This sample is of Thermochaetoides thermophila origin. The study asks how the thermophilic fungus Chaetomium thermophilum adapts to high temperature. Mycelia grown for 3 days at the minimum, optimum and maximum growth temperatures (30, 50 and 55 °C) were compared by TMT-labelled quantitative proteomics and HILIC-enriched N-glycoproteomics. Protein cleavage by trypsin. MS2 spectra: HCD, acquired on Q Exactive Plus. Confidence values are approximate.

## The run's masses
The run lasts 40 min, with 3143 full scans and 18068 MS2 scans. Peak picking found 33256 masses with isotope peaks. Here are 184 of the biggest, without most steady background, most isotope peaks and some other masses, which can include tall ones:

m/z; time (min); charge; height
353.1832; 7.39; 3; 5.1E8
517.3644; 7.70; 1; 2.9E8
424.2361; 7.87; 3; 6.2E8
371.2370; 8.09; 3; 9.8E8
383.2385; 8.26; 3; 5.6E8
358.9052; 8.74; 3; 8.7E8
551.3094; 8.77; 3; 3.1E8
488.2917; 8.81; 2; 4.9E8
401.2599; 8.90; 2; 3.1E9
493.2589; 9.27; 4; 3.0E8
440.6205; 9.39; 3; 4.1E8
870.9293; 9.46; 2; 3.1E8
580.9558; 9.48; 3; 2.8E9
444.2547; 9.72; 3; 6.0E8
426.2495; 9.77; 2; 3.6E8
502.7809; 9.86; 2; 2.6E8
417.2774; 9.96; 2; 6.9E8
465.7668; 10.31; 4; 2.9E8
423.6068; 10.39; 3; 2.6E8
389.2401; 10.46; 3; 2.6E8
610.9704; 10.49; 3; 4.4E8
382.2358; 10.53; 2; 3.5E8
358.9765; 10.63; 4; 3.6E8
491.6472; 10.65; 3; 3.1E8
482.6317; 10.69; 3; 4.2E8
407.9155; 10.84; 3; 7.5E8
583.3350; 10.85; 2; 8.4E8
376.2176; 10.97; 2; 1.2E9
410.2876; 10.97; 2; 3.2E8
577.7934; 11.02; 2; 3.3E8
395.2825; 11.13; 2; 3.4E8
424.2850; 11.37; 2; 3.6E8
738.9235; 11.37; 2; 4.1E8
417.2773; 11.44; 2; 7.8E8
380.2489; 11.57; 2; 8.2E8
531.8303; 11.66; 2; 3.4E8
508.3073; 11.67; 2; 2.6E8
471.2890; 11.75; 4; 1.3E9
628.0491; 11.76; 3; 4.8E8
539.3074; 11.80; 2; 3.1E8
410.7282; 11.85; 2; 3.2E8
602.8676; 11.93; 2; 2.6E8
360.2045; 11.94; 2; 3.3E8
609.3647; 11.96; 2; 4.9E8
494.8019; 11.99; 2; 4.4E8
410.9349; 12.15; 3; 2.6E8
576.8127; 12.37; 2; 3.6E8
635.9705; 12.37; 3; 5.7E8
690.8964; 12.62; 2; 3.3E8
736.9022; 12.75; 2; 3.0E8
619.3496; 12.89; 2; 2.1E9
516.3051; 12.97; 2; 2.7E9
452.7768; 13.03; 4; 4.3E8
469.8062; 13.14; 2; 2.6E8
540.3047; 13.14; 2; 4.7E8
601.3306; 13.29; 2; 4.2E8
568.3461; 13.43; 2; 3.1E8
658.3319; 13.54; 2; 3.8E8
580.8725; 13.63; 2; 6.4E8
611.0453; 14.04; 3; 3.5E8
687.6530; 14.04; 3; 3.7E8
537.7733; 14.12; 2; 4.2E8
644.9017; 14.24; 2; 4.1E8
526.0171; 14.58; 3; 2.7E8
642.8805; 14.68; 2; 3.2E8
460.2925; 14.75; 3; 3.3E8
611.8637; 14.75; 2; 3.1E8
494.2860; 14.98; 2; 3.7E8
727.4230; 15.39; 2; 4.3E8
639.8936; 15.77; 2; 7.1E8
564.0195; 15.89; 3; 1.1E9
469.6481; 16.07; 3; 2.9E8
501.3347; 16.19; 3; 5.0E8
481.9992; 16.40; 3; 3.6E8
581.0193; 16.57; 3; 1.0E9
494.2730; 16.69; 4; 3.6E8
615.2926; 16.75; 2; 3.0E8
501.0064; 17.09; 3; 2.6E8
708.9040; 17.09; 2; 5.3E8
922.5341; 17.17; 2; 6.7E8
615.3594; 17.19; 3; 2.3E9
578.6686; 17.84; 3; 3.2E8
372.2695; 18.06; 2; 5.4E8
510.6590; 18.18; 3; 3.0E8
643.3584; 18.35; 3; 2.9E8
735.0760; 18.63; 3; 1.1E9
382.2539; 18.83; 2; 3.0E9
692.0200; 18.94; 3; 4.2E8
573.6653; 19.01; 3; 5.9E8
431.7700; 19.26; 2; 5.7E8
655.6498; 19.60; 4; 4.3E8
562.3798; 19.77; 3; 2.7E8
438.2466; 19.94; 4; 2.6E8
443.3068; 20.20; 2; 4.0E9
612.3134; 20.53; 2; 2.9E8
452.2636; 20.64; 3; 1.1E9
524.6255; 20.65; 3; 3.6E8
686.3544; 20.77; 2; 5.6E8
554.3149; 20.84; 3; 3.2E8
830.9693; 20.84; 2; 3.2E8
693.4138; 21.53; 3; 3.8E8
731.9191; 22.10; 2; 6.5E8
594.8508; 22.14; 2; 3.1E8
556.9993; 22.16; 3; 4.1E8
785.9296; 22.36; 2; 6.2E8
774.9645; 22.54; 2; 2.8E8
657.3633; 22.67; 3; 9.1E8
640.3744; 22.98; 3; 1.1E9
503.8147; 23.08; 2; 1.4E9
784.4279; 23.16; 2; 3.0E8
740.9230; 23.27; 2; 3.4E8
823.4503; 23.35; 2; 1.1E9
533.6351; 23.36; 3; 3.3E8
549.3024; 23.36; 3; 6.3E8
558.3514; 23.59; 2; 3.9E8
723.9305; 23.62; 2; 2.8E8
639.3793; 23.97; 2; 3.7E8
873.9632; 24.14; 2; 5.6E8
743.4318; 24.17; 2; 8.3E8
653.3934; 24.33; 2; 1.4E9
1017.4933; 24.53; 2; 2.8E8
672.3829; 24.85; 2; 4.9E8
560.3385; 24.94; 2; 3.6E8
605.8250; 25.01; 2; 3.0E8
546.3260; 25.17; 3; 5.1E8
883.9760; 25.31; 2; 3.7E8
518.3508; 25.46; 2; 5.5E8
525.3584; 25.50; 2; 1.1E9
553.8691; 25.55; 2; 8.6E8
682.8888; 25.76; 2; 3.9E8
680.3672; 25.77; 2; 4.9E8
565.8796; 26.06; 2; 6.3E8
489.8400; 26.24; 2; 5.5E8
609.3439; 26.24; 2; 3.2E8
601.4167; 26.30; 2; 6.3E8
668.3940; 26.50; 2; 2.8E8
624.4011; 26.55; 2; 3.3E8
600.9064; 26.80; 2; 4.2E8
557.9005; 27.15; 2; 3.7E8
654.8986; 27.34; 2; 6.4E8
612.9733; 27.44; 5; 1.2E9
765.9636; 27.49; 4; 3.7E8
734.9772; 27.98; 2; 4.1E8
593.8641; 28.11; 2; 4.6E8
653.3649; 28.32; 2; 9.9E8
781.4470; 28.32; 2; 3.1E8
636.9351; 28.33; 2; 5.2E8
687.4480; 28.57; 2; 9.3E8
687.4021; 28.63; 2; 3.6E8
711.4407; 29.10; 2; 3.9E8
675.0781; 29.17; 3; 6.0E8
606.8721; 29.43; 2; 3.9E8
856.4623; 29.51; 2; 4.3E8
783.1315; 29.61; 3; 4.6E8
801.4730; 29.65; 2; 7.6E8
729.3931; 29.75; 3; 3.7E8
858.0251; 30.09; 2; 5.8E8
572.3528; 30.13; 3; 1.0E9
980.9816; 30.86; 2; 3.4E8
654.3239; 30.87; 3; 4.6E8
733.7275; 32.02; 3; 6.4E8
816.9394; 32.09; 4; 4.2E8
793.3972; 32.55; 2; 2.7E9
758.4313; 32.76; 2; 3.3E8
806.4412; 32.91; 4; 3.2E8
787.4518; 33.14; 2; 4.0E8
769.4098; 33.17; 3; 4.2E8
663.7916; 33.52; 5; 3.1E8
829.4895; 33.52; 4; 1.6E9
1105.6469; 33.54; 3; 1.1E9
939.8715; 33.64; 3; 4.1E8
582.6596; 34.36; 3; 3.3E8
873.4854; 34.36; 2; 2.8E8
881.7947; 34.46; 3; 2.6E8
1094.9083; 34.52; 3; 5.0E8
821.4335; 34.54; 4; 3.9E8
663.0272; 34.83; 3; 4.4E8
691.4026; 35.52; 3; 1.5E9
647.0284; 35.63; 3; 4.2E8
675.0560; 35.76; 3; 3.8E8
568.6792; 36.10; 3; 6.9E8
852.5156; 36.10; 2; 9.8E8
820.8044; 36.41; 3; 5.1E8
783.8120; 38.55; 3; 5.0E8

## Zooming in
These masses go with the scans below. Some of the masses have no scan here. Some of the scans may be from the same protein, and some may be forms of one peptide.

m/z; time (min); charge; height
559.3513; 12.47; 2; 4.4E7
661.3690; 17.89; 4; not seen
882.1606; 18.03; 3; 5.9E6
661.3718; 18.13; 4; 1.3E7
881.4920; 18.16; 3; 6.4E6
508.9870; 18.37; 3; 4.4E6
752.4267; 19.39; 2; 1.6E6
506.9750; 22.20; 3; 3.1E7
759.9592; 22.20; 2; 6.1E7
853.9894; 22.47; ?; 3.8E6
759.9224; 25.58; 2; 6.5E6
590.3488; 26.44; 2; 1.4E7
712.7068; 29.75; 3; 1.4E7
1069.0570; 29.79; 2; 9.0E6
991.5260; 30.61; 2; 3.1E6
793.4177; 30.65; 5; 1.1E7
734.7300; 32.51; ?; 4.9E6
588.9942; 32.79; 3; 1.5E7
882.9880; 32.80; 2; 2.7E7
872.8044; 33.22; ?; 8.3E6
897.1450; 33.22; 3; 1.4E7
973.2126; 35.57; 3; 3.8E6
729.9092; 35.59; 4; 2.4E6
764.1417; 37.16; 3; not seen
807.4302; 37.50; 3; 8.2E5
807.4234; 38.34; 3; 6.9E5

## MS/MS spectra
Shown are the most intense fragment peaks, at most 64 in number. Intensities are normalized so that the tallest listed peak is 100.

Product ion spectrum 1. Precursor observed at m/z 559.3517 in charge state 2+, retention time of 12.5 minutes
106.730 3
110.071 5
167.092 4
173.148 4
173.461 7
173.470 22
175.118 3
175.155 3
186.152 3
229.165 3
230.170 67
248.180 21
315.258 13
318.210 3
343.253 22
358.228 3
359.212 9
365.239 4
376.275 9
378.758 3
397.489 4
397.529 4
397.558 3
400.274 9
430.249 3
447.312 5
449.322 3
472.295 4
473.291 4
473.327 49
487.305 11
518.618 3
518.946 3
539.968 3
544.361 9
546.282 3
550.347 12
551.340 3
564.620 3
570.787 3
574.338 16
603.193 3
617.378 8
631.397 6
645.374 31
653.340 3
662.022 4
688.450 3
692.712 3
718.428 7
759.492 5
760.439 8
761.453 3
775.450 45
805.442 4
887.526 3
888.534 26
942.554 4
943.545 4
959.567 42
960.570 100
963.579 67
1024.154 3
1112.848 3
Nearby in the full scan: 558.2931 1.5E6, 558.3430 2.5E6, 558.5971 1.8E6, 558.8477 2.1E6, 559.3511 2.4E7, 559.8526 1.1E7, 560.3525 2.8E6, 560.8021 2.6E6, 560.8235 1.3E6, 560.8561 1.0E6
Interpreted peaks: 376.275 y1, 473.327 y2, 544.361 y3, 631.397 y4, 718.428 y5, 775.450 y6, 343.253 b1, 400.274 b2, 487.305 b3, 574.338 b4, 645.374 b5, 315.258 a1, 617.378 a5, 550.347 p-H2O++, 230.170 cleaved tag
Leading candidate: [+229.1629]-LGSSAPK[+229.1629]
Reliability: 99%
Lower-ranked matches: none found
Protein: UDP-N-acetylglucosamine diphosphorylase (CTHT_0058610, G0SCW5, Chaetomium thermophilum)

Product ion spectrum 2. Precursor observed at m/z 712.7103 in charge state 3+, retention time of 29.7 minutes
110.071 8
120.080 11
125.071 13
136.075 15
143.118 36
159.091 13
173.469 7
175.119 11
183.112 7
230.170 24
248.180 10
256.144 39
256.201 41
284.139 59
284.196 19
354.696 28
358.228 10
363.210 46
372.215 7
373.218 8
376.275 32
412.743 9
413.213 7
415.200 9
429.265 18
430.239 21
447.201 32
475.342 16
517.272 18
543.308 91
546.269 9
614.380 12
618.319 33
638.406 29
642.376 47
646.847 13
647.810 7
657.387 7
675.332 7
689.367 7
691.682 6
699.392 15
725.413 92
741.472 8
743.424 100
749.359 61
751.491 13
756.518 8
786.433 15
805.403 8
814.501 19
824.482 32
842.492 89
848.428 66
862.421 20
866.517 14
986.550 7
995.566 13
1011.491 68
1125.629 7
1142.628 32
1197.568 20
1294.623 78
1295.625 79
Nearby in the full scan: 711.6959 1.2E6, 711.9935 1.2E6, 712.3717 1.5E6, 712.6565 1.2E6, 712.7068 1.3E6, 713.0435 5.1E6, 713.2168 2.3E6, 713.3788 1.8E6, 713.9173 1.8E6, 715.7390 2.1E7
Interpreted peaks: 175.119 y1, 373.218 y3, 430.239 y4, 517.272 y5, 618.319 y6, 749.359 y7, 848.428 y8, 1011.491 y9, 1197.568 y10, 1294.623 y11, 647.810 y11++, 358.228 b2, 429.265 b3, 543.308 b4, 642.376 b5, 743.424 b6, 842.492 b7, 1125.629 b9, 413.213 y4-NH3, 725.413 b6-H2O, 824.482 b7-H2O, 614.380 a5, 814.501 a7, 256.144 int(PW-CO), 284.139 int(PW), 447.201 int(PWY), 546.269 int(VPWY), 136.075 immonium Y, 159.091 immonium W, 230.170 cleaved tag, 1295.625 y11 13C
Leading candidate: [+229.1629]-AGANVTVPWYVMTSGPTR
Reliability: 99%
Lower-ranked matches: none found
Protein: UDP-N-acetylglucosamine diphosphorylase (CTHT_0058610, G0SCW5, Chaetomium thermophilum)

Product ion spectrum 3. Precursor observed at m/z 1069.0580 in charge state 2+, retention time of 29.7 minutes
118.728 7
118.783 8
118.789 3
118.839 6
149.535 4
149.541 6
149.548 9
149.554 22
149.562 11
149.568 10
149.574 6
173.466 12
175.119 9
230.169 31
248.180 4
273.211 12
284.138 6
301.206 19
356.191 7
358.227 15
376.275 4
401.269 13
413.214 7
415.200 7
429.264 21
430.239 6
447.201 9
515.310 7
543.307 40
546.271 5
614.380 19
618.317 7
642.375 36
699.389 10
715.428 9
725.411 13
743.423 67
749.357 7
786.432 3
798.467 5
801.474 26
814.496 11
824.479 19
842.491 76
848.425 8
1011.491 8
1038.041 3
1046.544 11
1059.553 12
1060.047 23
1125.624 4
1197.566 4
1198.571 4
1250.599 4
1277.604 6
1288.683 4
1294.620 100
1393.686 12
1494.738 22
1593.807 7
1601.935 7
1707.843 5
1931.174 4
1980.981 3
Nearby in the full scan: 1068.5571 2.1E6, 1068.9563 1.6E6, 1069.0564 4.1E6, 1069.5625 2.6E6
Interpreted peaks: 175.119 y1, 430.239 y4, 618.317 y6, 749.357 y7, 848.425 y8, 1011.491 y9, 1197.566 y10, 1294.620 y11, 1393.686 y12, 1494.738 y13, 1593.807 y14, 1707.843 y15, 301.206 b1, 358.227 b2, 429.264 b3, 543.307 b4, 642.375 b5, 743.423 b6, 842.491 b7, 1125.624 b9, 1288.683 b10, 356.191 y3-NH3, 413.214 y4-NH3, 1277.604 y11-NH3, 725.411 b6-H2O, 824.479 b7-H2O, 273.211 a1, 401.269 a3, 515.310 a4, 614.380 a5, 715.428 a6, 814.496 a7, 1059.553 p-H2O++, 1060.047 p-NH3++, 284.138 int(PW), 447.201 int(PWY), 546.271 int(VPWY), 230.169 cleaved tag, 1198.571 y10 13C
Leading candidate: [+229.1629]-AGANVTVPWYVMTSGPTR picked at isotope +1
Reliability: 99%
Lower-ranked matches: none found
Protein: UDP-N-acetylglucosamine diphosphorylase (CTHT_0058610, G0SCW5, Chaetomium thermophilum)

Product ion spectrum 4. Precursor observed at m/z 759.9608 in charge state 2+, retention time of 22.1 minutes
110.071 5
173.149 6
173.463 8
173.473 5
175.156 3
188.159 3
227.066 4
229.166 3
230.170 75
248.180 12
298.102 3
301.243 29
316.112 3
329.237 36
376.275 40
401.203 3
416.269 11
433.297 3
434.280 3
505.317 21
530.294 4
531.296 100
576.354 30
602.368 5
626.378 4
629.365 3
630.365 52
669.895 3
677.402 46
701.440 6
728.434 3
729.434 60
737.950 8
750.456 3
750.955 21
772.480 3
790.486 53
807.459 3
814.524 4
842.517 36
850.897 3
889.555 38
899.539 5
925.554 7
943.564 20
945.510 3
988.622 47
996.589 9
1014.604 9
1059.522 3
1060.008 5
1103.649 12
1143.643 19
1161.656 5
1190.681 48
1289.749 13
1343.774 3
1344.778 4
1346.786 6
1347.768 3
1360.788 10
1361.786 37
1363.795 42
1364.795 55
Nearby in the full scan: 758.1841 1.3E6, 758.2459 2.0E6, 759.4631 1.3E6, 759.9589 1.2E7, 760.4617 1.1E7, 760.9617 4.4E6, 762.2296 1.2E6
Interpreted peaks: 376.275 y1, 505.317 y2, 576.354 y3, 677.402 y4, 790.486 y5, 889.555 y6, 988.622 y7, 1103.649 y8, 1190.681 y9, 329.237 b1, 416.269 b2, 531.296 b3, 630.365 b4, 729.434 b5, 842.517 b6, 943.564 b7, 1014.604 b8, 1143.643 b9, 772.480 y5-H2O, 925.554 b7-H2O, 996.589 b8-H2O, 301.243 a1, 602.368 a4, 701.440 a5, 814.524 a6, 750.955 p-H2O++, 401.203 int(SDVV), 230.170 cleaved tag
Leading candidate: [+229.1629]-VSDVVLTAEK[+229.1629]
Reliability: 99%
Lower-ranked matches: none found
Protein: Valine--tRNA ligase, mitochondrial (CTHT_0011860, G0S102, Chaetomium thermophilum)

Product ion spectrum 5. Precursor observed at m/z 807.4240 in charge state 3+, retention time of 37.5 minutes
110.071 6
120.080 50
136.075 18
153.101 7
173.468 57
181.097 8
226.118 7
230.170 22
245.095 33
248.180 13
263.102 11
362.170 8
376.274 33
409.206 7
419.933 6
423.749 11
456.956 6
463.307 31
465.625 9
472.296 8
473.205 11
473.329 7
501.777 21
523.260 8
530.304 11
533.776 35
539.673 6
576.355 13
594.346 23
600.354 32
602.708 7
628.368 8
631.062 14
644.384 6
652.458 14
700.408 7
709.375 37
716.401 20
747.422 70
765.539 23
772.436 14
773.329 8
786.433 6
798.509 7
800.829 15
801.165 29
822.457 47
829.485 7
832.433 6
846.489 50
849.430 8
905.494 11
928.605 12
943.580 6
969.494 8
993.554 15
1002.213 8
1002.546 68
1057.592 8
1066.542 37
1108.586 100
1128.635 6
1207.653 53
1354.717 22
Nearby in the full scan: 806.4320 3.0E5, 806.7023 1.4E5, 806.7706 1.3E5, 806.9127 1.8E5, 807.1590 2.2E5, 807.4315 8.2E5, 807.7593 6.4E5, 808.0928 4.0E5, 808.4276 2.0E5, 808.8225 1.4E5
Interpreted peaks: 376.274 y1, 463.307 y2, 594.346 y3, 709.375 y4, 822.457 y5, 969.494 y6, 1066.542 y7, 533.776 y7++, 472.296 b2, 600.354 b3, 747.422 b4, 846.489 b5, 993.554 b6, 1108.586 b7, 1207.653 b8, 1354.717 b9, 905.494 y6-CH4SO, 1002.546 y7-CH4SO, 501.777 y7-CH4SO++, 245.095 int(PM[+15.9949]), 263.102 int(FD), 362.170 int(VFD), 473.205 int(PM[+15.9949]LD), 120.080 immonium F, 230.170 cleaved tag
Leading candidate: [+229.1629]-LEQFVFDVFPM[+15.9949]LDMSK[+229.1629]
Reliability: 99%
Lower-ranked matches: none found
Protein: UDP-N-acetylglucosamine diphosphorylase (CTHT_0058610, G0SCW5, Chaetomium thermophilum)

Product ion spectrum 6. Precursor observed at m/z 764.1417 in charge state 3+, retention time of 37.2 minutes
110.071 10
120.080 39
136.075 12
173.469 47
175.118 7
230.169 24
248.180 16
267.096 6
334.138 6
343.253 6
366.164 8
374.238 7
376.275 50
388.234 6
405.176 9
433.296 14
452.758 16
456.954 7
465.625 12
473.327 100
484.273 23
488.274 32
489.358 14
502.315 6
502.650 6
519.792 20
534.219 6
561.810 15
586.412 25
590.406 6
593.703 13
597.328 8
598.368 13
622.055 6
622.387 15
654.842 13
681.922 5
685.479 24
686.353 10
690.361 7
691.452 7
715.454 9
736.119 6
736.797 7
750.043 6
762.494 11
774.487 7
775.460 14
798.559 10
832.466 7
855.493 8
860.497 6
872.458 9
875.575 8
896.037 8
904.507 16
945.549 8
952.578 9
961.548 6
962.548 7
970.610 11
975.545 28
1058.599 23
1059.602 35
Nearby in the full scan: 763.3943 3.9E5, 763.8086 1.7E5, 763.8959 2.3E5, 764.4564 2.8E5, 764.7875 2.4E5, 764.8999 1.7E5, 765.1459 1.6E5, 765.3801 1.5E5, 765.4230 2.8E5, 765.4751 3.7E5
Interpreted peaks: -
Leading candidate: no reliable match

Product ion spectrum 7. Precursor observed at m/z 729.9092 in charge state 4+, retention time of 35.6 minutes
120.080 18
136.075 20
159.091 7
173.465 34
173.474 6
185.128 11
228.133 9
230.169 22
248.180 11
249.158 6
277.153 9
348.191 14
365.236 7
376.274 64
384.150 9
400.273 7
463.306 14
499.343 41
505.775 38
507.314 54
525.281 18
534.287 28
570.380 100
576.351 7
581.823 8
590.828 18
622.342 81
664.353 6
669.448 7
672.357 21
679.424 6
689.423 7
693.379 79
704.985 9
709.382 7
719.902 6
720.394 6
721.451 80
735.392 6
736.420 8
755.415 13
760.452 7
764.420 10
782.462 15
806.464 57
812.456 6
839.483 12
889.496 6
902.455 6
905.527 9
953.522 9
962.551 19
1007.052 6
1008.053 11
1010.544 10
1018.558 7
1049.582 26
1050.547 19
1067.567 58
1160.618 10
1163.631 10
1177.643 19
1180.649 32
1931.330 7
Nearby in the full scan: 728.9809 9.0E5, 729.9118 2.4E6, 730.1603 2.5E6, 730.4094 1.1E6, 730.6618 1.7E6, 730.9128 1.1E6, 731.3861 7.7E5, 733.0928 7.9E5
Interpreted peaks: 376.274 y1, 507.314 y2, 622.342 y3, 693.379 y4, 806.464 y5, 905.527 y6, 962.551 y7, 1049.582 y8, 1177.643 y9, 400.273 b2, 499.343 b3, 570.380 b4, 782.462 b6, 839.483 b7, 953.522 b8, 1010.544 b9, 1067.567 b10, 1180.649 b11, 1160.618 y9-NH3, 1050.547 b10-NH3, 1163.631 b11-NH3, 185.128 int(LA), 228.133 int(VQ), 249.158 int(IY-CO), 277.153 int(IY), 348.191 int(YLA), 384.150 int(PDGN), 136.075 immonium Y, 230.169 cleaved tag
Leading candidate: [+229.1629]-VAVAPDGNGGIYLALVQSGVLADMK[+229.1629]
Reliability: 99%
Lower-ranked matches: none found
Protein: UDP-N-acetylglucosamine diphosphorylase (CTHT_0058610, G0SCW5, Chaetomium thermophilum)

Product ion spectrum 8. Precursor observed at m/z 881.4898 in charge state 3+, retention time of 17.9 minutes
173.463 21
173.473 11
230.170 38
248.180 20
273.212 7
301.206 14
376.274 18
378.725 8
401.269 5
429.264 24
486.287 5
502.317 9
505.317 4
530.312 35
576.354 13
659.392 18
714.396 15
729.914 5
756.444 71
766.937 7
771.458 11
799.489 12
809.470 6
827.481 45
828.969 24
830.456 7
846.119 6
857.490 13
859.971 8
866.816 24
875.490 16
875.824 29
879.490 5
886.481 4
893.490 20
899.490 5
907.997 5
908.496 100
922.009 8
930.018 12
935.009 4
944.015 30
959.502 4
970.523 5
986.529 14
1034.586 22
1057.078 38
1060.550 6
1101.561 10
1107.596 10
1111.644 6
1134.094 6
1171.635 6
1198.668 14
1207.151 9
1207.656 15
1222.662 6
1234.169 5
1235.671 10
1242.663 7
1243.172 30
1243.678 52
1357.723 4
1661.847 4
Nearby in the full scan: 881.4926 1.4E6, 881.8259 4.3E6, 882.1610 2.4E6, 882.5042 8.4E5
Interpreted peaks: 376.274 y1, 505.317 y2, 659.392 y4, 756.444 y5, 378.725 y5++, 857.490 y6, 986.529 y7, 1101.561 y8, 729.914 y9++, 859.971 y11++, 908.496 y12++, 1057.078 y15++, 1107.596 y16++, 1171.635 y17++, 301.206 b1, 429.264 b2, 530.312 b3, 714.396 b5, 827.481 b6, 771.458 b10++, 828.969 b11++, 893.490 b12++, 944.015 b13++, 1134.094 b17++, 899.490 y12-H2O++, 809.470 b6-H2O, 935.009 b13-H2O++, 273.212 a1, 401.269 a2, 502.317 a3, 799.489 a6, 875.490 p-H2O+++, 830.456 int(PPYK[+229.1629]D), 959.502 int(PPYK[+229.1629]DE), 230.170 cleaved tag, 875.824 p-H2O+++ 13C
Leading candidate: [+229.1629]-AQTPSLPPYK[+229.1629]DETPPGEK[+229.1629]
Reliability: 99%
Lower-ranked matches: none found
Protein: Valine--tRNA ligase, mitochondrial (CTHT_0011860, G0S102, Chaetomium thermophilum)

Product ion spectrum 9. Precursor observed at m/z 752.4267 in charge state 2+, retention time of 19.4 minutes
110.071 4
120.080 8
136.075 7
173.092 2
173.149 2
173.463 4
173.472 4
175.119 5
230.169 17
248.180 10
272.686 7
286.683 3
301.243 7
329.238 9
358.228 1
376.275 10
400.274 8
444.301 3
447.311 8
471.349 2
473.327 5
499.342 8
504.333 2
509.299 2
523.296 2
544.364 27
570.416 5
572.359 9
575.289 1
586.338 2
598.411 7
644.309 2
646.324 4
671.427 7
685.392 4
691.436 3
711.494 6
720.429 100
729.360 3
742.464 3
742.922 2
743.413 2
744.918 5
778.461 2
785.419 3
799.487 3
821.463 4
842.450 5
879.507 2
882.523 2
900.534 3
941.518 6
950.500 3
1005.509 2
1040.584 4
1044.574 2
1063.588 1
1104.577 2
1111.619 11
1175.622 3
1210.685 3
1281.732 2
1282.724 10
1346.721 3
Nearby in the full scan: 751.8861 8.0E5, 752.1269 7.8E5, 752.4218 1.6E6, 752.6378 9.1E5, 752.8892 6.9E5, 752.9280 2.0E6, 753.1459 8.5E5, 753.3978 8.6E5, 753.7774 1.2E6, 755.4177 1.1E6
Interpreted peaks: 175.119 y1, 575.289 y6, 646.324 y7, 1005.509 y10, 1104.577 y11, 1175.622 y12, 329.238 b1, 400.274 b2, 499.342 b3, 598.411 b4, 711.494 b5, 729.360 y8-CH4SO, 842.450 y9-CH4SO, 941.518 y10-CH4SO, 1040.584 y11-CH4SO, 1111.619 y12-CH4SO, 1210.685 b11-H2O, 301.243 a1, 471.349 a3, 570.416 a4, 720.429 p-CH4SO++, 230.169 cleaved tag
Leading candidate: [+229.1629]-VAVVLM[+15.9949]AGGQGTR
Reliability: 99%
Lower-ranked matches: none found
Protein: UDP-N-acetylglucosamine diphosphorylase (CTHT_0058610, G0SCW5, Chaetomium thermophilum)

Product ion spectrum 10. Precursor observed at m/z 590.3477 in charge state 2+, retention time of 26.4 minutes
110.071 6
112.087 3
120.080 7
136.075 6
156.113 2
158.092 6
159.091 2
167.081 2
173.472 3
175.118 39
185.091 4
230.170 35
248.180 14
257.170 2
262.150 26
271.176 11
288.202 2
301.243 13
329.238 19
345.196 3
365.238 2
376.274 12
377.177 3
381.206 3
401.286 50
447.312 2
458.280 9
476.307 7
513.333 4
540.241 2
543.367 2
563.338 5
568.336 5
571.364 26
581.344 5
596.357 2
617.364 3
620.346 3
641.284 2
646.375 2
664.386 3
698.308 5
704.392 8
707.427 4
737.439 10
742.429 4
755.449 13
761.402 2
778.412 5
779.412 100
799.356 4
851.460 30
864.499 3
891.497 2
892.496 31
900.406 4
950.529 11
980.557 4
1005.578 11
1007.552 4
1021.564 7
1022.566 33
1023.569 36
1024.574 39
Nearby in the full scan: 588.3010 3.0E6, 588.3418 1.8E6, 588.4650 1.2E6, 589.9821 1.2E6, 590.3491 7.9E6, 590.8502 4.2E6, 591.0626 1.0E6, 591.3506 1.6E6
Interpreted peaks: 175.118 y1, 288.202 y2, 401.286 y3, 617.364 y5, 704.392 y6, 851.460 y7, 329.238 b1, 476.307 b2, 563.338 b3, 664.386 b4, 779.412 b5, 892.496 b6, 1005.578 b7, 158.092 y1-NH3, 271.176 y2-NH3, 646.375 b4-H2O, 761.402 b5-H2O, 301.243 a1, 864.499 a6, 581.344 p-H2O++, 112.087 immonium R-NH3, 120.080 immonium F, 230.170 cleaved tag
Leading candidate: [+229.1629]-VFSTDILR
Reliability: 99%
Lower-ranked matches: none found
Protein: Uncharacterized protein (CTHT_0035740, G0S710, Chaetomium thermophilum)

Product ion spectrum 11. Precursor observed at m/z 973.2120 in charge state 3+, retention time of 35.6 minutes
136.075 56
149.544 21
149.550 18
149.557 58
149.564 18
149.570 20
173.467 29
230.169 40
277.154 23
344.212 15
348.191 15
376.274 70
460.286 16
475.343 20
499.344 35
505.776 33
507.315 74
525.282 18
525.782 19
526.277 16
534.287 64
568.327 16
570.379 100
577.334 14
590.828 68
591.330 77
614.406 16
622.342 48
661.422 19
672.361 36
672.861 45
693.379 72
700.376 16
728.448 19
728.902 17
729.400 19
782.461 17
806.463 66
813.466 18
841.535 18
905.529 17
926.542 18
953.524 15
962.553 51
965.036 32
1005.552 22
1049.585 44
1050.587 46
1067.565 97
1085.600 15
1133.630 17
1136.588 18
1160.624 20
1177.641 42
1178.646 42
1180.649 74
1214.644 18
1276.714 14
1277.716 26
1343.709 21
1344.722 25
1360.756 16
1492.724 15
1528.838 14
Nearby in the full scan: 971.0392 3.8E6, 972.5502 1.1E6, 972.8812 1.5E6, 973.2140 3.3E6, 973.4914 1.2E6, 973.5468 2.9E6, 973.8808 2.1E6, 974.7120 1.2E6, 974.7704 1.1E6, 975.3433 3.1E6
Interpreted peaks: 376.274 y1, 507.315 y2, 622.342 y3, 693.379 y4, 806.463 y5, 905.529 y6, 962.553 y7, 1049.585 y8, 1177.641 y9, 1276.714 y10, 499.344 b3, 570.379 b4, 782.461 b6, 953.524 b8, 1067.565 b10, 1180.649 b11, 1343.709 b12, 1160.624 y9-NH3, 277.154 int(IY), 348.191 int(YLA), 136.075 immonium Y, 230.169 cleaved tag, 1050.587 y8 13C, 1178.646 y9 13C, 1277.716 y10 13C, 1344.722 b12 13C
Leading candidate: [+229.1629]-VAVAPDGNGGIYLALVQSGVLADMK[+229.1629] picked at isotope +1
Reliability: 99%
Lower-ranked matches: none found
Protein: UDP-N-acetylglucosamine diphosphorylase (CTHT_0058610, G0SCW5, Chaetomium thermophilum)

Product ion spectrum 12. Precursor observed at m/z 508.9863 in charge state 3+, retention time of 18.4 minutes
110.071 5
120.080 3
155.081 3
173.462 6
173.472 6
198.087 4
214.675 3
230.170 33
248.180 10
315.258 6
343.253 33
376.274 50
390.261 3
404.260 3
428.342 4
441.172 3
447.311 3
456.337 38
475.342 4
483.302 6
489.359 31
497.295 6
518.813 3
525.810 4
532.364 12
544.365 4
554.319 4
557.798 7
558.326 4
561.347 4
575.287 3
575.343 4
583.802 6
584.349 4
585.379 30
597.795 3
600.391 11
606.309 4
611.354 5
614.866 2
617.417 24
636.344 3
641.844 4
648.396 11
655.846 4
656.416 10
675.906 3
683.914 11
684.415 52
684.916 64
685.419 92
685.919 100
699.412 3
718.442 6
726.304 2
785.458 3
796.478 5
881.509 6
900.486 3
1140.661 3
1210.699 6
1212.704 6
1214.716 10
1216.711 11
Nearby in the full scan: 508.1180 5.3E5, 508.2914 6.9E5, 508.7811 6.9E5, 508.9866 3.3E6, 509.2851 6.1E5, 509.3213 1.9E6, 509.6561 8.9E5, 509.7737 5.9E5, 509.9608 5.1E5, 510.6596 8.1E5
Interpreted peaks: 376.274 y1, 475.342 y2, 532.364 y3, 718.442 y4, 881.509 y5, 404.260 b3++, 497.295 b4++, 525.810 b5++, 575.343 b6++, 230.170 cleaved tag
Leading candidate: [+229.1629]-GK[+229.1629]YWGVK[+229.1629]
Reliability: 85%
Lower-ranked matches: none found
Protein: NADPH--cytochrome P450 reductase (cprA, G0S5R5, Chaetomium thermophilum)

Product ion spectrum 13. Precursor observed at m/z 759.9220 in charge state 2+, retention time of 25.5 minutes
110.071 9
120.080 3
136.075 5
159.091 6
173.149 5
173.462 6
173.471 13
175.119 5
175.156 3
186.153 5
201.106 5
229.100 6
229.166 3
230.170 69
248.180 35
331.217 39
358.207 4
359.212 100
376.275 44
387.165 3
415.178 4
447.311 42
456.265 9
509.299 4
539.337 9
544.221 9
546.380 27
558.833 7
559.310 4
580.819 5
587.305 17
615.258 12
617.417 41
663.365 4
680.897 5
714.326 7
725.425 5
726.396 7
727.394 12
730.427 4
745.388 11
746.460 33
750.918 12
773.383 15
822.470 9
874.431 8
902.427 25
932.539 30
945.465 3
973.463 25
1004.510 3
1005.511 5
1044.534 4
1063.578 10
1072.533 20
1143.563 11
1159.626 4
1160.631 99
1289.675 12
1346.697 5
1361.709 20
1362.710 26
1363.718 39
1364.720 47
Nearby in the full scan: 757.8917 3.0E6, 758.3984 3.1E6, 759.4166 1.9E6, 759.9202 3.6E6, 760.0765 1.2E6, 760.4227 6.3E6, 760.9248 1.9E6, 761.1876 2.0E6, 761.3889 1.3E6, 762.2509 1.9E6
Interpreted peaks: 376.275 y1, 447.311 y2, 546.380 y3, 617.417 y4, 746.460 y5, 932.539 y6, 1063.578 y7, 1160.631 y8, 580.819 y8++, 359.212 b1, 456.265 b2, 587.305 b3, 773.383 b4, 902.427 b5, 973.463 b6, 1072.533 b7, 1143.563 b8, 331.217 a1, 559.310 a3, 745.388 a4, 874.431 a5, 945.465 a6, 1044.534 a7, 750.918 p-H2O++, 201.106 int(PM-CO), 229.100 int(PM), 387.165 int(WEA), 415.178 int(PMW), 544.221 int(PMWE), 615.258 int(PMWEA), 714.326 int(PMWEAV), 159.091 immonium W, 230.170 cleaved tag
Leading candidate: [+229.1629]-EPMWEAVAK[+229.1629]
Reliability: 99%
Lower-ranked matches: none found
Protein: NADPH--cytochrome P450 reductase (cprA, G0S5R5, Chaetomium thermophilum)

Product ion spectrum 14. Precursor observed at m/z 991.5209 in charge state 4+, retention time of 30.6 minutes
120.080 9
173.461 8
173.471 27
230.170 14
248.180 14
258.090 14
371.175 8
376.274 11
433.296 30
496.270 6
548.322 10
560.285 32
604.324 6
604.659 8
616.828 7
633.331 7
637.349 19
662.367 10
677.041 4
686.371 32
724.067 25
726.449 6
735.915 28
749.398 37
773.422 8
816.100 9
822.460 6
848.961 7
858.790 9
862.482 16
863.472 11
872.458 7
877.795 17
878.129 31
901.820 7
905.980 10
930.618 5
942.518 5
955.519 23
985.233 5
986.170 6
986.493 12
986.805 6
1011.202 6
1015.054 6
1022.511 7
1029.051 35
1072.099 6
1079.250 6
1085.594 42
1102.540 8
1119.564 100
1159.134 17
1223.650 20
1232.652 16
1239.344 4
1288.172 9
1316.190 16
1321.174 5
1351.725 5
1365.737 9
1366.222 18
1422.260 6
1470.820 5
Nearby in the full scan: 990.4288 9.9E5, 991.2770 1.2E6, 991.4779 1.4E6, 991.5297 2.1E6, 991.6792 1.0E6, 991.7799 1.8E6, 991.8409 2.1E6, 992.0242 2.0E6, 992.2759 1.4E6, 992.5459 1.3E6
Interpreted peaks: 376.274 y1, 433.296 y2, 548.322 y3, 662.367 y4, 749.398 y5, 862.482 y6, 1022.511 y7, 1119.564 y8, 560.285 y8++, 1232.652 y9, 616.828 y9++, 496.270 b2, 633.331 b3, 1470.820 b8, 735.915 b8++, 848.961 b10++, 905.980 b11++, 604.324 b11+++, 955.519 b12++, 637.349 b12+++, 1029.051 b13++, 686.371 b13+++, 1085.594 b14++, 724.067 b14+++, 1159.134 b15++, 1223.650 b16++, 816.100 b16+++, 858.790 b17+++, 1316.190 b18++, 877.795 b18+++, 1422.260 b20++, 1102.540 y8-NH3, 258.090 int(PC[+57.0215]), 371.175 int(LPC[+57.0215]), 120.080 immonium F, 230.170 cleaved tag, 604.659 b11+++ 13C, 878.129 b18+++ 13C
Leading candidate: [+229.1629]-EHHYFGLK[+229.1629]PENVFIFEQGVLPC[+57.0215]ISNDGK[+229.1629] picked at isotope +1
Reliability: 65%
Lower-ranked matches: [+229.1629]-EHHYFGLK[+229.1629]PENVFIFEQ[+0.9840]GVLPC[+57.0215]ISNDGK[+229.1629] (30%)
Either deamidation, or the instrument picked a heavier isotope.
Protein: UDP-N-acetylglucosamine diphosphorylase (CTHT_0058610, G0SCW5, Chaetomium thermophilum)

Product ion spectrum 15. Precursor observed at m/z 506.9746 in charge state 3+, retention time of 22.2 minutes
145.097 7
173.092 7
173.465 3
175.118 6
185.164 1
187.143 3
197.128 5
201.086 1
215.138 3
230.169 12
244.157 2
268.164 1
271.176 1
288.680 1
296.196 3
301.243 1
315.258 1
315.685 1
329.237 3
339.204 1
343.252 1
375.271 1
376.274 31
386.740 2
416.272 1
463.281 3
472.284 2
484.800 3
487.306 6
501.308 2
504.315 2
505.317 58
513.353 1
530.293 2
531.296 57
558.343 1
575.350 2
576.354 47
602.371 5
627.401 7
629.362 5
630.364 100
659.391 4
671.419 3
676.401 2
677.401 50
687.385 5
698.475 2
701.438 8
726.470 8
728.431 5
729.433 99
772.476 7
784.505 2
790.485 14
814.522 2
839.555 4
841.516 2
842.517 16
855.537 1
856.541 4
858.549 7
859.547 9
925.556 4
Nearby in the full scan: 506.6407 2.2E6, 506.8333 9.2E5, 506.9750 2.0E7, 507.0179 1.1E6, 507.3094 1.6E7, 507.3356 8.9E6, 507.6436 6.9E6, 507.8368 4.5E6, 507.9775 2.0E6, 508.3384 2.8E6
Same neutral mass as scan 4, at another charge and at about the same time. Recurring here: scan 4's b4, b5, b6, y1, y2, y3, y4 and y5.
Interpreted peaks: 376.274 y1, 505.317 y2, 576.354 y3, 288.680 y3++, 677.401 y4, 339.204 y4++, 790.485 y5, 329.237 b1, 416.272 b2, 531.296 b3, 630.364 b4, 729.433 b5, 842.517 b6, 487.306 y2-H2O, 244.157 y2-H2O++, 558.343 y3-H2O, 659.391 y4-H2O, 772.476 y5-H2O, 386.740 y5-H2O++, 925.556 b7-H2O, 301.243 a1, 602.371 a4, 701.438 a5, 814.522 a6, 145.097 int(TA-CO), 173.092 int(TA), 187.143 int(LT-CO), 197.128 int(LT-H2O), 201.086 int(AE), 215.138 int(LT), 230.169 cleaved tag
Leading candidate: [+229.1629]-VSDVVLTAEK[+229.1629]
Reliability: 99%
Lower-ranked matches: none found
Protein: Valine--tRNA ligase, mitochondrial (CTHT_0011860, G0S102, Chaetomium thermophilum)
Probable co-eluting peptide: [+229.1629]-LGINVIR (2+), giving 175.118 y1, 627.401 b4, 671.419 y6, 726.470 b5, 839.555 b6

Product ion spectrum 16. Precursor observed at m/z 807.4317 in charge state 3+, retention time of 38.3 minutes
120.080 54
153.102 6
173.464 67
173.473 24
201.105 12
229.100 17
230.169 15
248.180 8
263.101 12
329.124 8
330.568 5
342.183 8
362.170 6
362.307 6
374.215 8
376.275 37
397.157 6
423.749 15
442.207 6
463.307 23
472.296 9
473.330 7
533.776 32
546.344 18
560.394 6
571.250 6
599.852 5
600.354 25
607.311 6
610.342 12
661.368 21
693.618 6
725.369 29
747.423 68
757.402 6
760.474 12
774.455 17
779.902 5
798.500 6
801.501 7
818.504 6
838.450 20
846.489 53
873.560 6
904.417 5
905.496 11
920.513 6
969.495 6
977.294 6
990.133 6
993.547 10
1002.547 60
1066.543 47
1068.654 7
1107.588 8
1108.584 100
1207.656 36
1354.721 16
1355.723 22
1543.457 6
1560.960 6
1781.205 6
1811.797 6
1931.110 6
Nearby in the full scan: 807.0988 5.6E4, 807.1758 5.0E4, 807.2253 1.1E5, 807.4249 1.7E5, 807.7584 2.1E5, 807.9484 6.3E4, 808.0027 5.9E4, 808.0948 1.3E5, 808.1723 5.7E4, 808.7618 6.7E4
Same precursor as scan 5. A modification may sit on another residue here, which would move the fragments between the two sites. Shared peaks include scan 5's b7, b8, b9, y1, y2, y6, y7 and y7++.
Interpreted peaks: 376.275 y1, 463.307 y2, 610.342 y3, 725.369 y4, 838.450 y5, 969.495 y6, 1066.543 y7, 533.776 y7++, 607.311 y8++, 472.296 b2, 600.354 b3, 747.423 b4, 846.489 b5, 1108.584 b7, 1207.656 b8, 1354.721 b9, 546.344 y3-CH4SO, 661.368 y4-CH4SO, 774.455 y5-CH4SO, 905.496 y6-CH4SO, 1002.547 y7-CH4SO, 201.105 int(PM-CO), 229.100 int(PM), 263.101 int(FD), 342.183 int(PML), 362.170 int(VFD), 120.080 immonium F, 230.169 cleaved tag, 1355.723 b9 13C
Leading candidate: [+229.1629]-LEQFVFDVFPMLDM[+15.9949]SK[+229.1629]
Reliability: 90%
Lower-ranked matches: none found
Protein: UDP-N-acetylglucosamine diphosphorylase (CTHT_0058610, G0SCW5, Chaetomium thermophilum)

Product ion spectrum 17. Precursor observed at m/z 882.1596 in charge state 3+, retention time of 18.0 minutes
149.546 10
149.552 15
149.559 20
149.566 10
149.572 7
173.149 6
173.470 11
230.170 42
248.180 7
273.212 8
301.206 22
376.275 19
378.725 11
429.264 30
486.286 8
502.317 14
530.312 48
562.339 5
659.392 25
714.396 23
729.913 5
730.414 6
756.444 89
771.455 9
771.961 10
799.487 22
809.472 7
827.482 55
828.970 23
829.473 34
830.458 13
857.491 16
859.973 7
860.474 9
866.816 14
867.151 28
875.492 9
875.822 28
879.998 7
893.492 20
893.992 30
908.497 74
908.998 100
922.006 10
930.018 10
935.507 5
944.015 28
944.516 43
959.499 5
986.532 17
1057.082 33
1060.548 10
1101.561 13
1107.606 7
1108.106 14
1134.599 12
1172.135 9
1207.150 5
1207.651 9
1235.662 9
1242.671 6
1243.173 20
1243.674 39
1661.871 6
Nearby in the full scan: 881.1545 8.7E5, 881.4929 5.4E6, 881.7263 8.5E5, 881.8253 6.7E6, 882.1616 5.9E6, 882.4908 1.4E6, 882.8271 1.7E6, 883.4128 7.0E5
Interpreted peaks: 376.275 y1, 562.339 y3, 659.392 y4, 756.444 y5, 378.725 y5++, 857.491 y6, 986.532 y7, 1101.561 y8, 729.913 y9++, 859.973 y11++, 908.497 y12++, 1057.082 y15++, 1107.606 y16++, 301.206 b1, 429.264 b2, 530.312 b3, 714.396 b5, 827.482 b6, 771.455 b10++, 828.970 b11++, 893.492 b12++, 944.015 b13++, 809.472 b6-H2O, 935.507 b13-NH3++, 273.212 a1, 502.317 a3, 799.487 a6, 875.492 p-H2O+++, 875.822 p-NH3+++, 830.458 int(PPYK[+229.1629]D), 959.499 int(PPYK[+229.1629]DE), 230.170 cleaved tag, 730.414 y9++ 13C, 771.961 b10++ 13C, 829.473 b11++ 13C, 860.474 y11++ 13C, 893.992 b12++ 13C, 908.998 y12++ 13C, 944.516 b13++ 13C, 1108.106 y16++ 13C
Leading candidate: [+229.1629]-AQTPSLPPYK[+229.1629]DETPPGEK[+229.1629] picked at isotope +2
Reliability: 99%
Lower-ranked matches: none found
Protein: Valine--tRNA ligase, mitochondrial (CTHT_0011860, G0S102, Chaetomium thermophilum)

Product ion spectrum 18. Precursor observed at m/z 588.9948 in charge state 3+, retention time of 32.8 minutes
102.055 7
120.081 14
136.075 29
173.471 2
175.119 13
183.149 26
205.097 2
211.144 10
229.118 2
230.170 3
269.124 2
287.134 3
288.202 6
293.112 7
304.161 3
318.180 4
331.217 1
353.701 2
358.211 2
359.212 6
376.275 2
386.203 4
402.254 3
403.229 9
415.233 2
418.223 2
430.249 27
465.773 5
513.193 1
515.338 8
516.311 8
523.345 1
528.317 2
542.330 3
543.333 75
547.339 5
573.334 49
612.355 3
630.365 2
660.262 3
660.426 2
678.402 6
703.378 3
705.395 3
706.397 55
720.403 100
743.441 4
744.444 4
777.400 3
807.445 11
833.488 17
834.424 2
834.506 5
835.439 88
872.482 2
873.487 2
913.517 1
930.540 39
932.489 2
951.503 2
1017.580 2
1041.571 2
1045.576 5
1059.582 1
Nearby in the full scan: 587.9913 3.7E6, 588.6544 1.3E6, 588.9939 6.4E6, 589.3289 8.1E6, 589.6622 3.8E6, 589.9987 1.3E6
Interpreted peaks: 175.119 y1, 304.161 y2, 403.229 y3, 516.311 y4, 573.334 y5, 720.403 y6, 833.488 y7, 930.540 y8, 465.773 y8++, 1059.582 y9, 359.212 b1, 430.249 b2, 543.333 b3, 706.397 b4, 835.439 b5, 932.489 b6, 1045.576 b7, 287.134 y2-NH3, 386.203 y3-NH3, 703.378 y6-NH3, 913.517 y8-NH3, 1041.571 y9-H2O, 331.217 a1, 402.254 a2, 515.338 a3, 678.402 a4, 807.445 a5, 1017.580 a7, 183.149 int(PI-CO), 205.097 int(FG), 211.144 int(PI), 229.118 int(VE), 293.112 int(YE), 318.180 int(IFG), 358.211 int(PIF), 415.233 int(PIFG), 528.317 int(PIFGI), 102.055 immonium E, 120.081 immonium F, 136.075 immonium Y, 230.170 cleaved tag
Leading candidate: [+229.1629]-EAIYEPIFGIVER
Reliability: 99%
Lower-ranked matches: none found
Protein: NADPH--cytochrome P450 reductase (cprA, G0S5R5, Chaetomium thermophilum)
Probable co-eluting peptide: [+229.1629]-AEISM[+15.9949]LEGAVLDIR (3+), giving 288.202 y2, 630.365 b4, 743.441 y7, 777.400 b5, 872.482 y8

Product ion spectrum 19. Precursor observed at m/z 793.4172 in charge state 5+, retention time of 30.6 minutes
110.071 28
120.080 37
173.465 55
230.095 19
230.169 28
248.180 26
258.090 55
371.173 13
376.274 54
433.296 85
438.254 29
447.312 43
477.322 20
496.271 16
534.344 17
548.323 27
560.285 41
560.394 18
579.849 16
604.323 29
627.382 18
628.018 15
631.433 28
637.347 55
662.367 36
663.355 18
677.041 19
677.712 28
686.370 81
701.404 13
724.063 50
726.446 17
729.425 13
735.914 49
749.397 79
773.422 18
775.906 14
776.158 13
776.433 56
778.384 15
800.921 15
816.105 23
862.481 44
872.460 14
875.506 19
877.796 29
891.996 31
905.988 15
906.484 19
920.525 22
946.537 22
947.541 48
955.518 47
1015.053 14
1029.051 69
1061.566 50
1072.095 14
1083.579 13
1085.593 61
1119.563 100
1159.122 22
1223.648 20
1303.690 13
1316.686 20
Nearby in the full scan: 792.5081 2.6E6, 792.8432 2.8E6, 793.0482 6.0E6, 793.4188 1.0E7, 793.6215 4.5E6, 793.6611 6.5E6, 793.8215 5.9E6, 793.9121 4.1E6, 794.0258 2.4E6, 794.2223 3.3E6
Interpreted peaks: 376.274 y1, 433.296 y2, 548.323 y3, 662.367 y4, 749.397 y5, 862.481 y6, 1119.563 y8, 560.285 y8++, 496.271 b2, 735.914 b8++, 905.988 b11++, 604.323 b11+++, 955.518 b12++, 637.347 b12+++, 1029.051 b13++, 686.370 b13+++, 1085.593 b14++, 724.063 b14+++, 1159.122 b15++, 1223.648 b16++, 816.105 b16+++, 1316.686 b18++, 778.384 b4-H2O, 230.095 int(PC[+57.0215]-CO), 258.090 int(PC[+57.0215]), 371.173 int(LPC[+57.0215]), 110.071 immonium H, 120.080 immonium F, 230.169 cleaved tag, 906.484 b11++ 13C
Leading candidate: [+229.1629]-EHHYFGLK[+229.1629]PENVFIFEQ[+0.9840]GVLPC[+57.0215]ISNDGK[+229.1629]
Reliability: 75%
Lower-ranked matches: [+229.1629]-EHHYFGLK[+229.1629]PENVFIFEQGVLPC[+57.0215]ISNDGK[+229.1629] picked at isotope +1 (15%)
Either deamidation, or the instrument picked a heavier isotope.
Protein: UDP-N-acetylglucosamine diphosphorylase (CTHT_0058610, G0SCW5, Chaetomium thermophilum)

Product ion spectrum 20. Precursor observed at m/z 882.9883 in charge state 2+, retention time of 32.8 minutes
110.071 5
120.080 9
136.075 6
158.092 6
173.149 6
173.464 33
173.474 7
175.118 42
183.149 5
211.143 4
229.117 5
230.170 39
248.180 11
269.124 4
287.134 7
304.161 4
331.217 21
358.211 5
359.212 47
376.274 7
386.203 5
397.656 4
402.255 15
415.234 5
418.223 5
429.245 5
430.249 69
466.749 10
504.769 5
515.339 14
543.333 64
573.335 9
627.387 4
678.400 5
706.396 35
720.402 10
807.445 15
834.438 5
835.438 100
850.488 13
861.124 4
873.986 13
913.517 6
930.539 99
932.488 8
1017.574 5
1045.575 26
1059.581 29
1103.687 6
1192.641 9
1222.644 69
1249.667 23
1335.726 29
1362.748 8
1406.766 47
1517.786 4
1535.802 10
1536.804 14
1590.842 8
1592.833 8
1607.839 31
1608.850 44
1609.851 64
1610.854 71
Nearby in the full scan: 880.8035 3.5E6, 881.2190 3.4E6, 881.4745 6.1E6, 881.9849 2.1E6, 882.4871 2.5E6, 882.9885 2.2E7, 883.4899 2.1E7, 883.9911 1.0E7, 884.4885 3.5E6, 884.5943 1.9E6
Same neutral mass as scan 18, in a different charge state and at about the same time. Recurring here: that scan's b6, b7, y1, y2, y5, y6, y8 and y9.
Interpreted peaks: 175.118 y1, 304.161 y2, 573.335 y5, 720.402 y6, 930.539 y8, 1059.581 y9, 1222.644 y10, 1335.726 y11, 1406.766 y12, 359.212 b1, 430.249 b2, 543.333 b3, 706.396 b4, 835.438 b5, 932.488 b6, 1045.575 b7, 1192.641 b8, 1249.667 b9, 1362.748 b10, 158.092 y1-NH3, 287.134 y2-NH3, 386.203 y3-NH3, 913.517 y8-NH3, 331.217 a1, 402.255 a2, 515.339 a3, 678.400 a4, 807.445 a5, 1017.574 a7, 873.986 p-H2O++, 183.149 int(PI-CO), 211.143 int(PI), 229.117 int(VE), 358.211 int(PIF), 415.234 int(PIFG), 627.387 int(PIFGIV), 120.080 immonium F, 136.075 immonium Y, 230.170 cleaved tag
Leading candidate: [+229.1629]-EAIYEPIFGIVER
Reliability: 99%
Lower-ranked matches: none found
Protein: NADPH--cytochrome P450 reductase (cprA, G0S5R5, Chaetomium thermophilum)

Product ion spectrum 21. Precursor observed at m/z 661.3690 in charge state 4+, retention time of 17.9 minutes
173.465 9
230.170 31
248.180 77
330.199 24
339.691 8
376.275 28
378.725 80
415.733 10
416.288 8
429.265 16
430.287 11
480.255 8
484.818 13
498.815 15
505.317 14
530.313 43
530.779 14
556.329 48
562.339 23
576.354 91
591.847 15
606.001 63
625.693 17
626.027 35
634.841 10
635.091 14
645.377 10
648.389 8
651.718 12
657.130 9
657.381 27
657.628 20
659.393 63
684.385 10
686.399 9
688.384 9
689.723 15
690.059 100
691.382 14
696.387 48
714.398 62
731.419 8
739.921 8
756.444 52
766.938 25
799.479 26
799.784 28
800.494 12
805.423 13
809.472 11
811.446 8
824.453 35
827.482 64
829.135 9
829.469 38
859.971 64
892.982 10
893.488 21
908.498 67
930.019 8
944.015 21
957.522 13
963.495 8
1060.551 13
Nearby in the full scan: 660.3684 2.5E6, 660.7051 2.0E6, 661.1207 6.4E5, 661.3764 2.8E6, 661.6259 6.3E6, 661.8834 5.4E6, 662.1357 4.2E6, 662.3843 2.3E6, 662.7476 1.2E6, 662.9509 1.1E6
The same neutral mass as scan 8, at another charge and at about the same time. Shared peaks include scan 8's b13++, y1, y2, y4, y5, y5++, y11++ and y12++.
Interpreted peaks: 376.275 y1, 505.317 y2, 562.339 y3, 659.393 y4, 330.199 y4++, 756.444 y5, 378.725 y5++, 811.446 y10++, 859.971 y11++, 908.498 y12++, 606.001 y12+++, 429.265 b2, 530.313 b3, 714.398 b5, 827.482 b6, 893.488 b12++, 944.015 b13++, 696.387 b5-H2O, 809.472 b6-H2O, 686.399 a5, 963.495 int(PYK[+229.1629]DET), 230.170 cleaved tag
Leading candidate: [+229.1629]-AQTPSLPPYK[+229.1629]DETPPGEK[+229.1629]
Reliability: 99%
Lower-ranked matches: none found
Protein: Valine--tRNA ligase, mitochondrial (CTHT_0011860, G0S102, Chaetomium thermophilum)

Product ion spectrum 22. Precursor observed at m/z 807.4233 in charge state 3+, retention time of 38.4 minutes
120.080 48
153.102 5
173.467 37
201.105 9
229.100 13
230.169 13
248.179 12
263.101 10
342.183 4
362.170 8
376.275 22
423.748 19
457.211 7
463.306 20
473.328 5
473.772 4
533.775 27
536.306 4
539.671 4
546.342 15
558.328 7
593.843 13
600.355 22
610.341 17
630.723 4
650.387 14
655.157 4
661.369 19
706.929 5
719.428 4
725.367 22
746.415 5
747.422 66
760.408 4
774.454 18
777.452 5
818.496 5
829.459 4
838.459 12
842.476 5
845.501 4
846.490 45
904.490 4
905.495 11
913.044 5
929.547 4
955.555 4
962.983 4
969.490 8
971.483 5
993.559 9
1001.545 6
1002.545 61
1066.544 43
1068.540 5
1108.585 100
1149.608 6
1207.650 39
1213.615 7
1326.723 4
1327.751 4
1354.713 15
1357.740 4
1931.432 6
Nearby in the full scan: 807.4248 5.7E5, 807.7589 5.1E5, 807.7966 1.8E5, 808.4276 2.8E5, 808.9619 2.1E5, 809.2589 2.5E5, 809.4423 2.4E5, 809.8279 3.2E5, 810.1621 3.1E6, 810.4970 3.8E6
Same precursor as scan 5. A modification may sit on another residue here, which would move the fragments between the two sites. Shared peaks include scan 5's b7, b8, b9, y1, y2, y6, y7 and y7++.
Interpreted peaks: 376.275 y1, 463.306 y2, 610.341 y3, 725.367 y4, 838.459 y5, 969.490 y6, 1066.544 y7, 533.775 y7++, 1213.615 y8, 600.355 b3, 747.422 b4, 846.490 b5, 993.559 b6, 1108.585 b7, 1207.650 b8, 1354.713 b9, 546.342 y3-CH4SO, 661.369 y4-CH4SO, 774.454 y5-CH4SO, 905.495 y6-CH4SO, 1002.545 y7-CH4SO, 1149.608 y8-CH4SO, 829.459 b5-NH3, 719.428 a4, 818.496 a5, 1326.723 a9, 201.105 int(PM-CO), 229.100 int(PM), 263.101 int(FD), 342.183 int(PML), 362.170 int(VFD), 457.211 int(PMLD), 120.080 immonium F, 230.169 cleaved tag
Leading candidate: [+229.1629]-LEQFVFDVFPMLDM[+15.9949]SK[+229.1629]
Reliability: 99%
Lower-ranked matches: none found
Protein: UDP-N-acetylglucosamine diphosphorylase (CTHT_0058610, G0SCW5, Chaetomium thermophilum)

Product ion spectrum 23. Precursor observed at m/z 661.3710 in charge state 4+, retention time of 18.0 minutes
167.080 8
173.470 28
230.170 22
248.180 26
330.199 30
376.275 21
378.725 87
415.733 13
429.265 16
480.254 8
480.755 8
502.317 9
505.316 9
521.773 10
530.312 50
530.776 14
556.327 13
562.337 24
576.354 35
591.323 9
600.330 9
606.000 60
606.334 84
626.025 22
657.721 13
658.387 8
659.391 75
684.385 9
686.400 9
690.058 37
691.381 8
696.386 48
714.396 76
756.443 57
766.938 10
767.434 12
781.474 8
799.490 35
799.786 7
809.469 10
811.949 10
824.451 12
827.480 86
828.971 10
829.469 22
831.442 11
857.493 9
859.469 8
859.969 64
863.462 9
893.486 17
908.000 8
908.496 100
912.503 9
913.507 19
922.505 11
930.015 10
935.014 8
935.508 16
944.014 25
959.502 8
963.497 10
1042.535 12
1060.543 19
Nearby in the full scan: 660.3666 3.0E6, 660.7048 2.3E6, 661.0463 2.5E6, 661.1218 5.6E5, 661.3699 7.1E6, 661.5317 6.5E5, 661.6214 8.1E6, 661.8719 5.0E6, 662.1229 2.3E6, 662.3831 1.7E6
The same neutral mass as scan 8, at another charge and at about the same time. Shared peaks include scan 8's y1, y2, y4, y5, y5++, y6, y11++ and y12++.
Interpreted peaks: 376.275 y1, 505.316 y2, 562.337 y3, 659.391 y4, 330.199 y4++, 756.443 y5, 378.725 y5++, 857.493 y6, 859.969 y11++, 908.496 y12++, 606.000 y12+++, 429.265 b2, 530.312 b3, 714.396 b5, 827.480 b6, 828.971 b11++, 893.486 b12++, 944.014 b13++, 696.386 b5-H2O, 809.469 b6-H2O, 935.014 b13-H2O++, 935.508 b13-NH3++, 502.317 a3, 686.400 a5, 799.490 a6, 959.502 int(PPYK[+229.1629]DE), 963.497 int(PYK[+229.1629]DET), 230.170 cleaved tag, 606.334 y12+++ 13C
Leading candidate: [+229.1629]-AQTPSLPPYK[+229.1629]DETPPGEK[+229.1629]
Reliability: 99%
Lower-ranked matches: none found
Protein: Valine--tRNA ligase, mitochondrial (CTHT_0011860, G0S102, Chaetomium thermophilum)

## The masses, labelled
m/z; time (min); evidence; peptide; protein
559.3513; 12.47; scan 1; [+229.1629]-LGSSAPK[+229.1629]; UDP-N-acetylglucosamine diphosphorylase (G0SCW5)
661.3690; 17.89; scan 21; [+229.1629]-AQTPSLPPYK[+229.1629]DETPPGEK[+229.1629]; Valine--tRNA ligase, mitochondrial (G0S102)
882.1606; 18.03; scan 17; [+229.1629]-AQTPSLPPYK[+229.1629]DETPPGEK[+229.1629] picked at isotope +2; Valine--tRNA ligase, mitochondrial (G0S102)
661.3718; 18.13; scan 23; [+229.1629]-AQTPSLPPYK[+229.1629]DETPPGEK[+229.1629]; Valine--tRNA ligase, mitochondrial (G0S102)
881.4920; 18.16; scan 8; [+229.1629]-AQTPSLPPYK[+229.1629]DETPPGEK[+229.1629]; Valine--tRNA ligase, mitochondrial (G0S102)
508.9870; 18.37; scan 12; [+229.1629]-GK[+229.1629]YWGVK[+229.1629]; cprA
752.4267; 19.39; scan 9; [+229.1629]-VAVVLM[+15.9949]AGGQGTR; UDP-N-acetylglucosamine diphosphorylase (G0SCW5)
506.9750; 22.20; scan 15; [+229.1629]-VSDVVLTAEK[+229.1629]; Valine--tRNA ligase, mitochondrial (G0S102)
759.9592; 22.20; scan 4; [+229.1629]-VSDVVLTAEK[+229.1629]; Valine--tRNA ligase, mitochondrial (G0S102)
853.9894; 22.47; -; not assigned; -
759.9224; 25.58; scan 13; [+229.1629]-EPMWEAVAK[+229.1629]; cprA
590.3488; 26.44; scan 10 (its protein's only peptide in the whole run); [+229.1629]-VFSTDILR; Uncharacterized protein (G0S710) (rests on one peptide)
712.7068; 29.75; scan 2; [+229.1629]-AGANVTVPWYVMTSGPTR; UDP-N-acetylglucosamine diphosphorylase (G0SCW5)
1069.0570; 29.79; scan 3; [+229.1629]-AGANVTVPWYVMTSGPTR picked at isotope +1; UDP-N-acetylglucosamine diphosphorylase (G0SCW5)
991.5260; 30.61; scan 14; [+229.1629]-EHHYFGLK[+229.1629]PENVFIFEQGVLPC[+57.0215]ISNDGK[+229.1629] picked at isotope +1 (uncertain); UDP-N-acetylglucosamine diphosphorylase (G0SCW5)
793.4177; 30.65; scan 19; [+229.1629]-EHHYFGLK[+229.1629]PENVFIFEQ[+0.9840]GVLPC[+57.0215]ISNDGK[+229.1629] (uncertain); UDP-N-acetylglucosamine diphosphorylase (G0SCW5)
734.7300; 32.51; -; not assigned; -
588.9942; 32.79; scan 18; [+229.1629]-EAIYEPIFGIVER; cprA
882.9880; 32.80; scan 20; [+229.1629]-EAIYEPIFGIVER; cprA
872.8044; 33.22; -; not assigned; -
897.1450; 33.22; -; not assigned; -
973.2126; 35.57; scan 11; [+229.1629]-VAVAPDGNGGIYLALVQSGVLADMK[+229.1629] picked at isotope +1; UDP-N-acetylglucosamine diphosphorylase (G0SCW5)
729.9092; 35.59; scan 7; [+229.1629]-VAVAPDGNGGIYLALVQSGVLADMK[+229.1629]; UDP-N-acetylglucosamine diphosphorylase (G0SCW5)
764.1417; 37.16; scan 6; not assigned; -
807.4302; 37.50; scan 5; [+229.1629]-LEQFVFDVFPM[+15.9949]LDMSK[+229.1629]; UDP-N-acetylglucosamine diphosphorylase (G0SCW5)
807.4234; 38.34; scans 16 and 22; [+229.1629]-LEQFVFDVFPMLDM[+15.9949]SK[+229.1629]; UDP-N-acetylglucosamine diphosphorylase (G0SCW5)

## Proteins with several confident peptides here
- Scans 1, 2, 3, 5, 7, 9, 11, 14, 16, 19 and 22: 6 peptides of UDP-N-acetylglucosamine diphosphorylase (CTHT_0058610, G0SCW5, Chaetomium thermophilum). These scans cover residues 111-130, 162-179, 188-215, 224-248 and 388-403 of its 486 residues.
- Scans 4, 8, 15, 17, 21 and 23: 2 peptides of Valine--tRNA ligase, mitochondrial (CTHT_0011860, G0S102, Chaetomium thermophilum). These scans cover residues 62-79 and 998-1007 of its 1037 residues.
- Scans 12, 13, 18 and 20: 3 peptides of NADPH--cytochrome P450 reductase (cprA, G0S5R5, Chaetomium thermophilum). These scans cover residues 140-146, 329-337 and 345-357 of its 806 residues.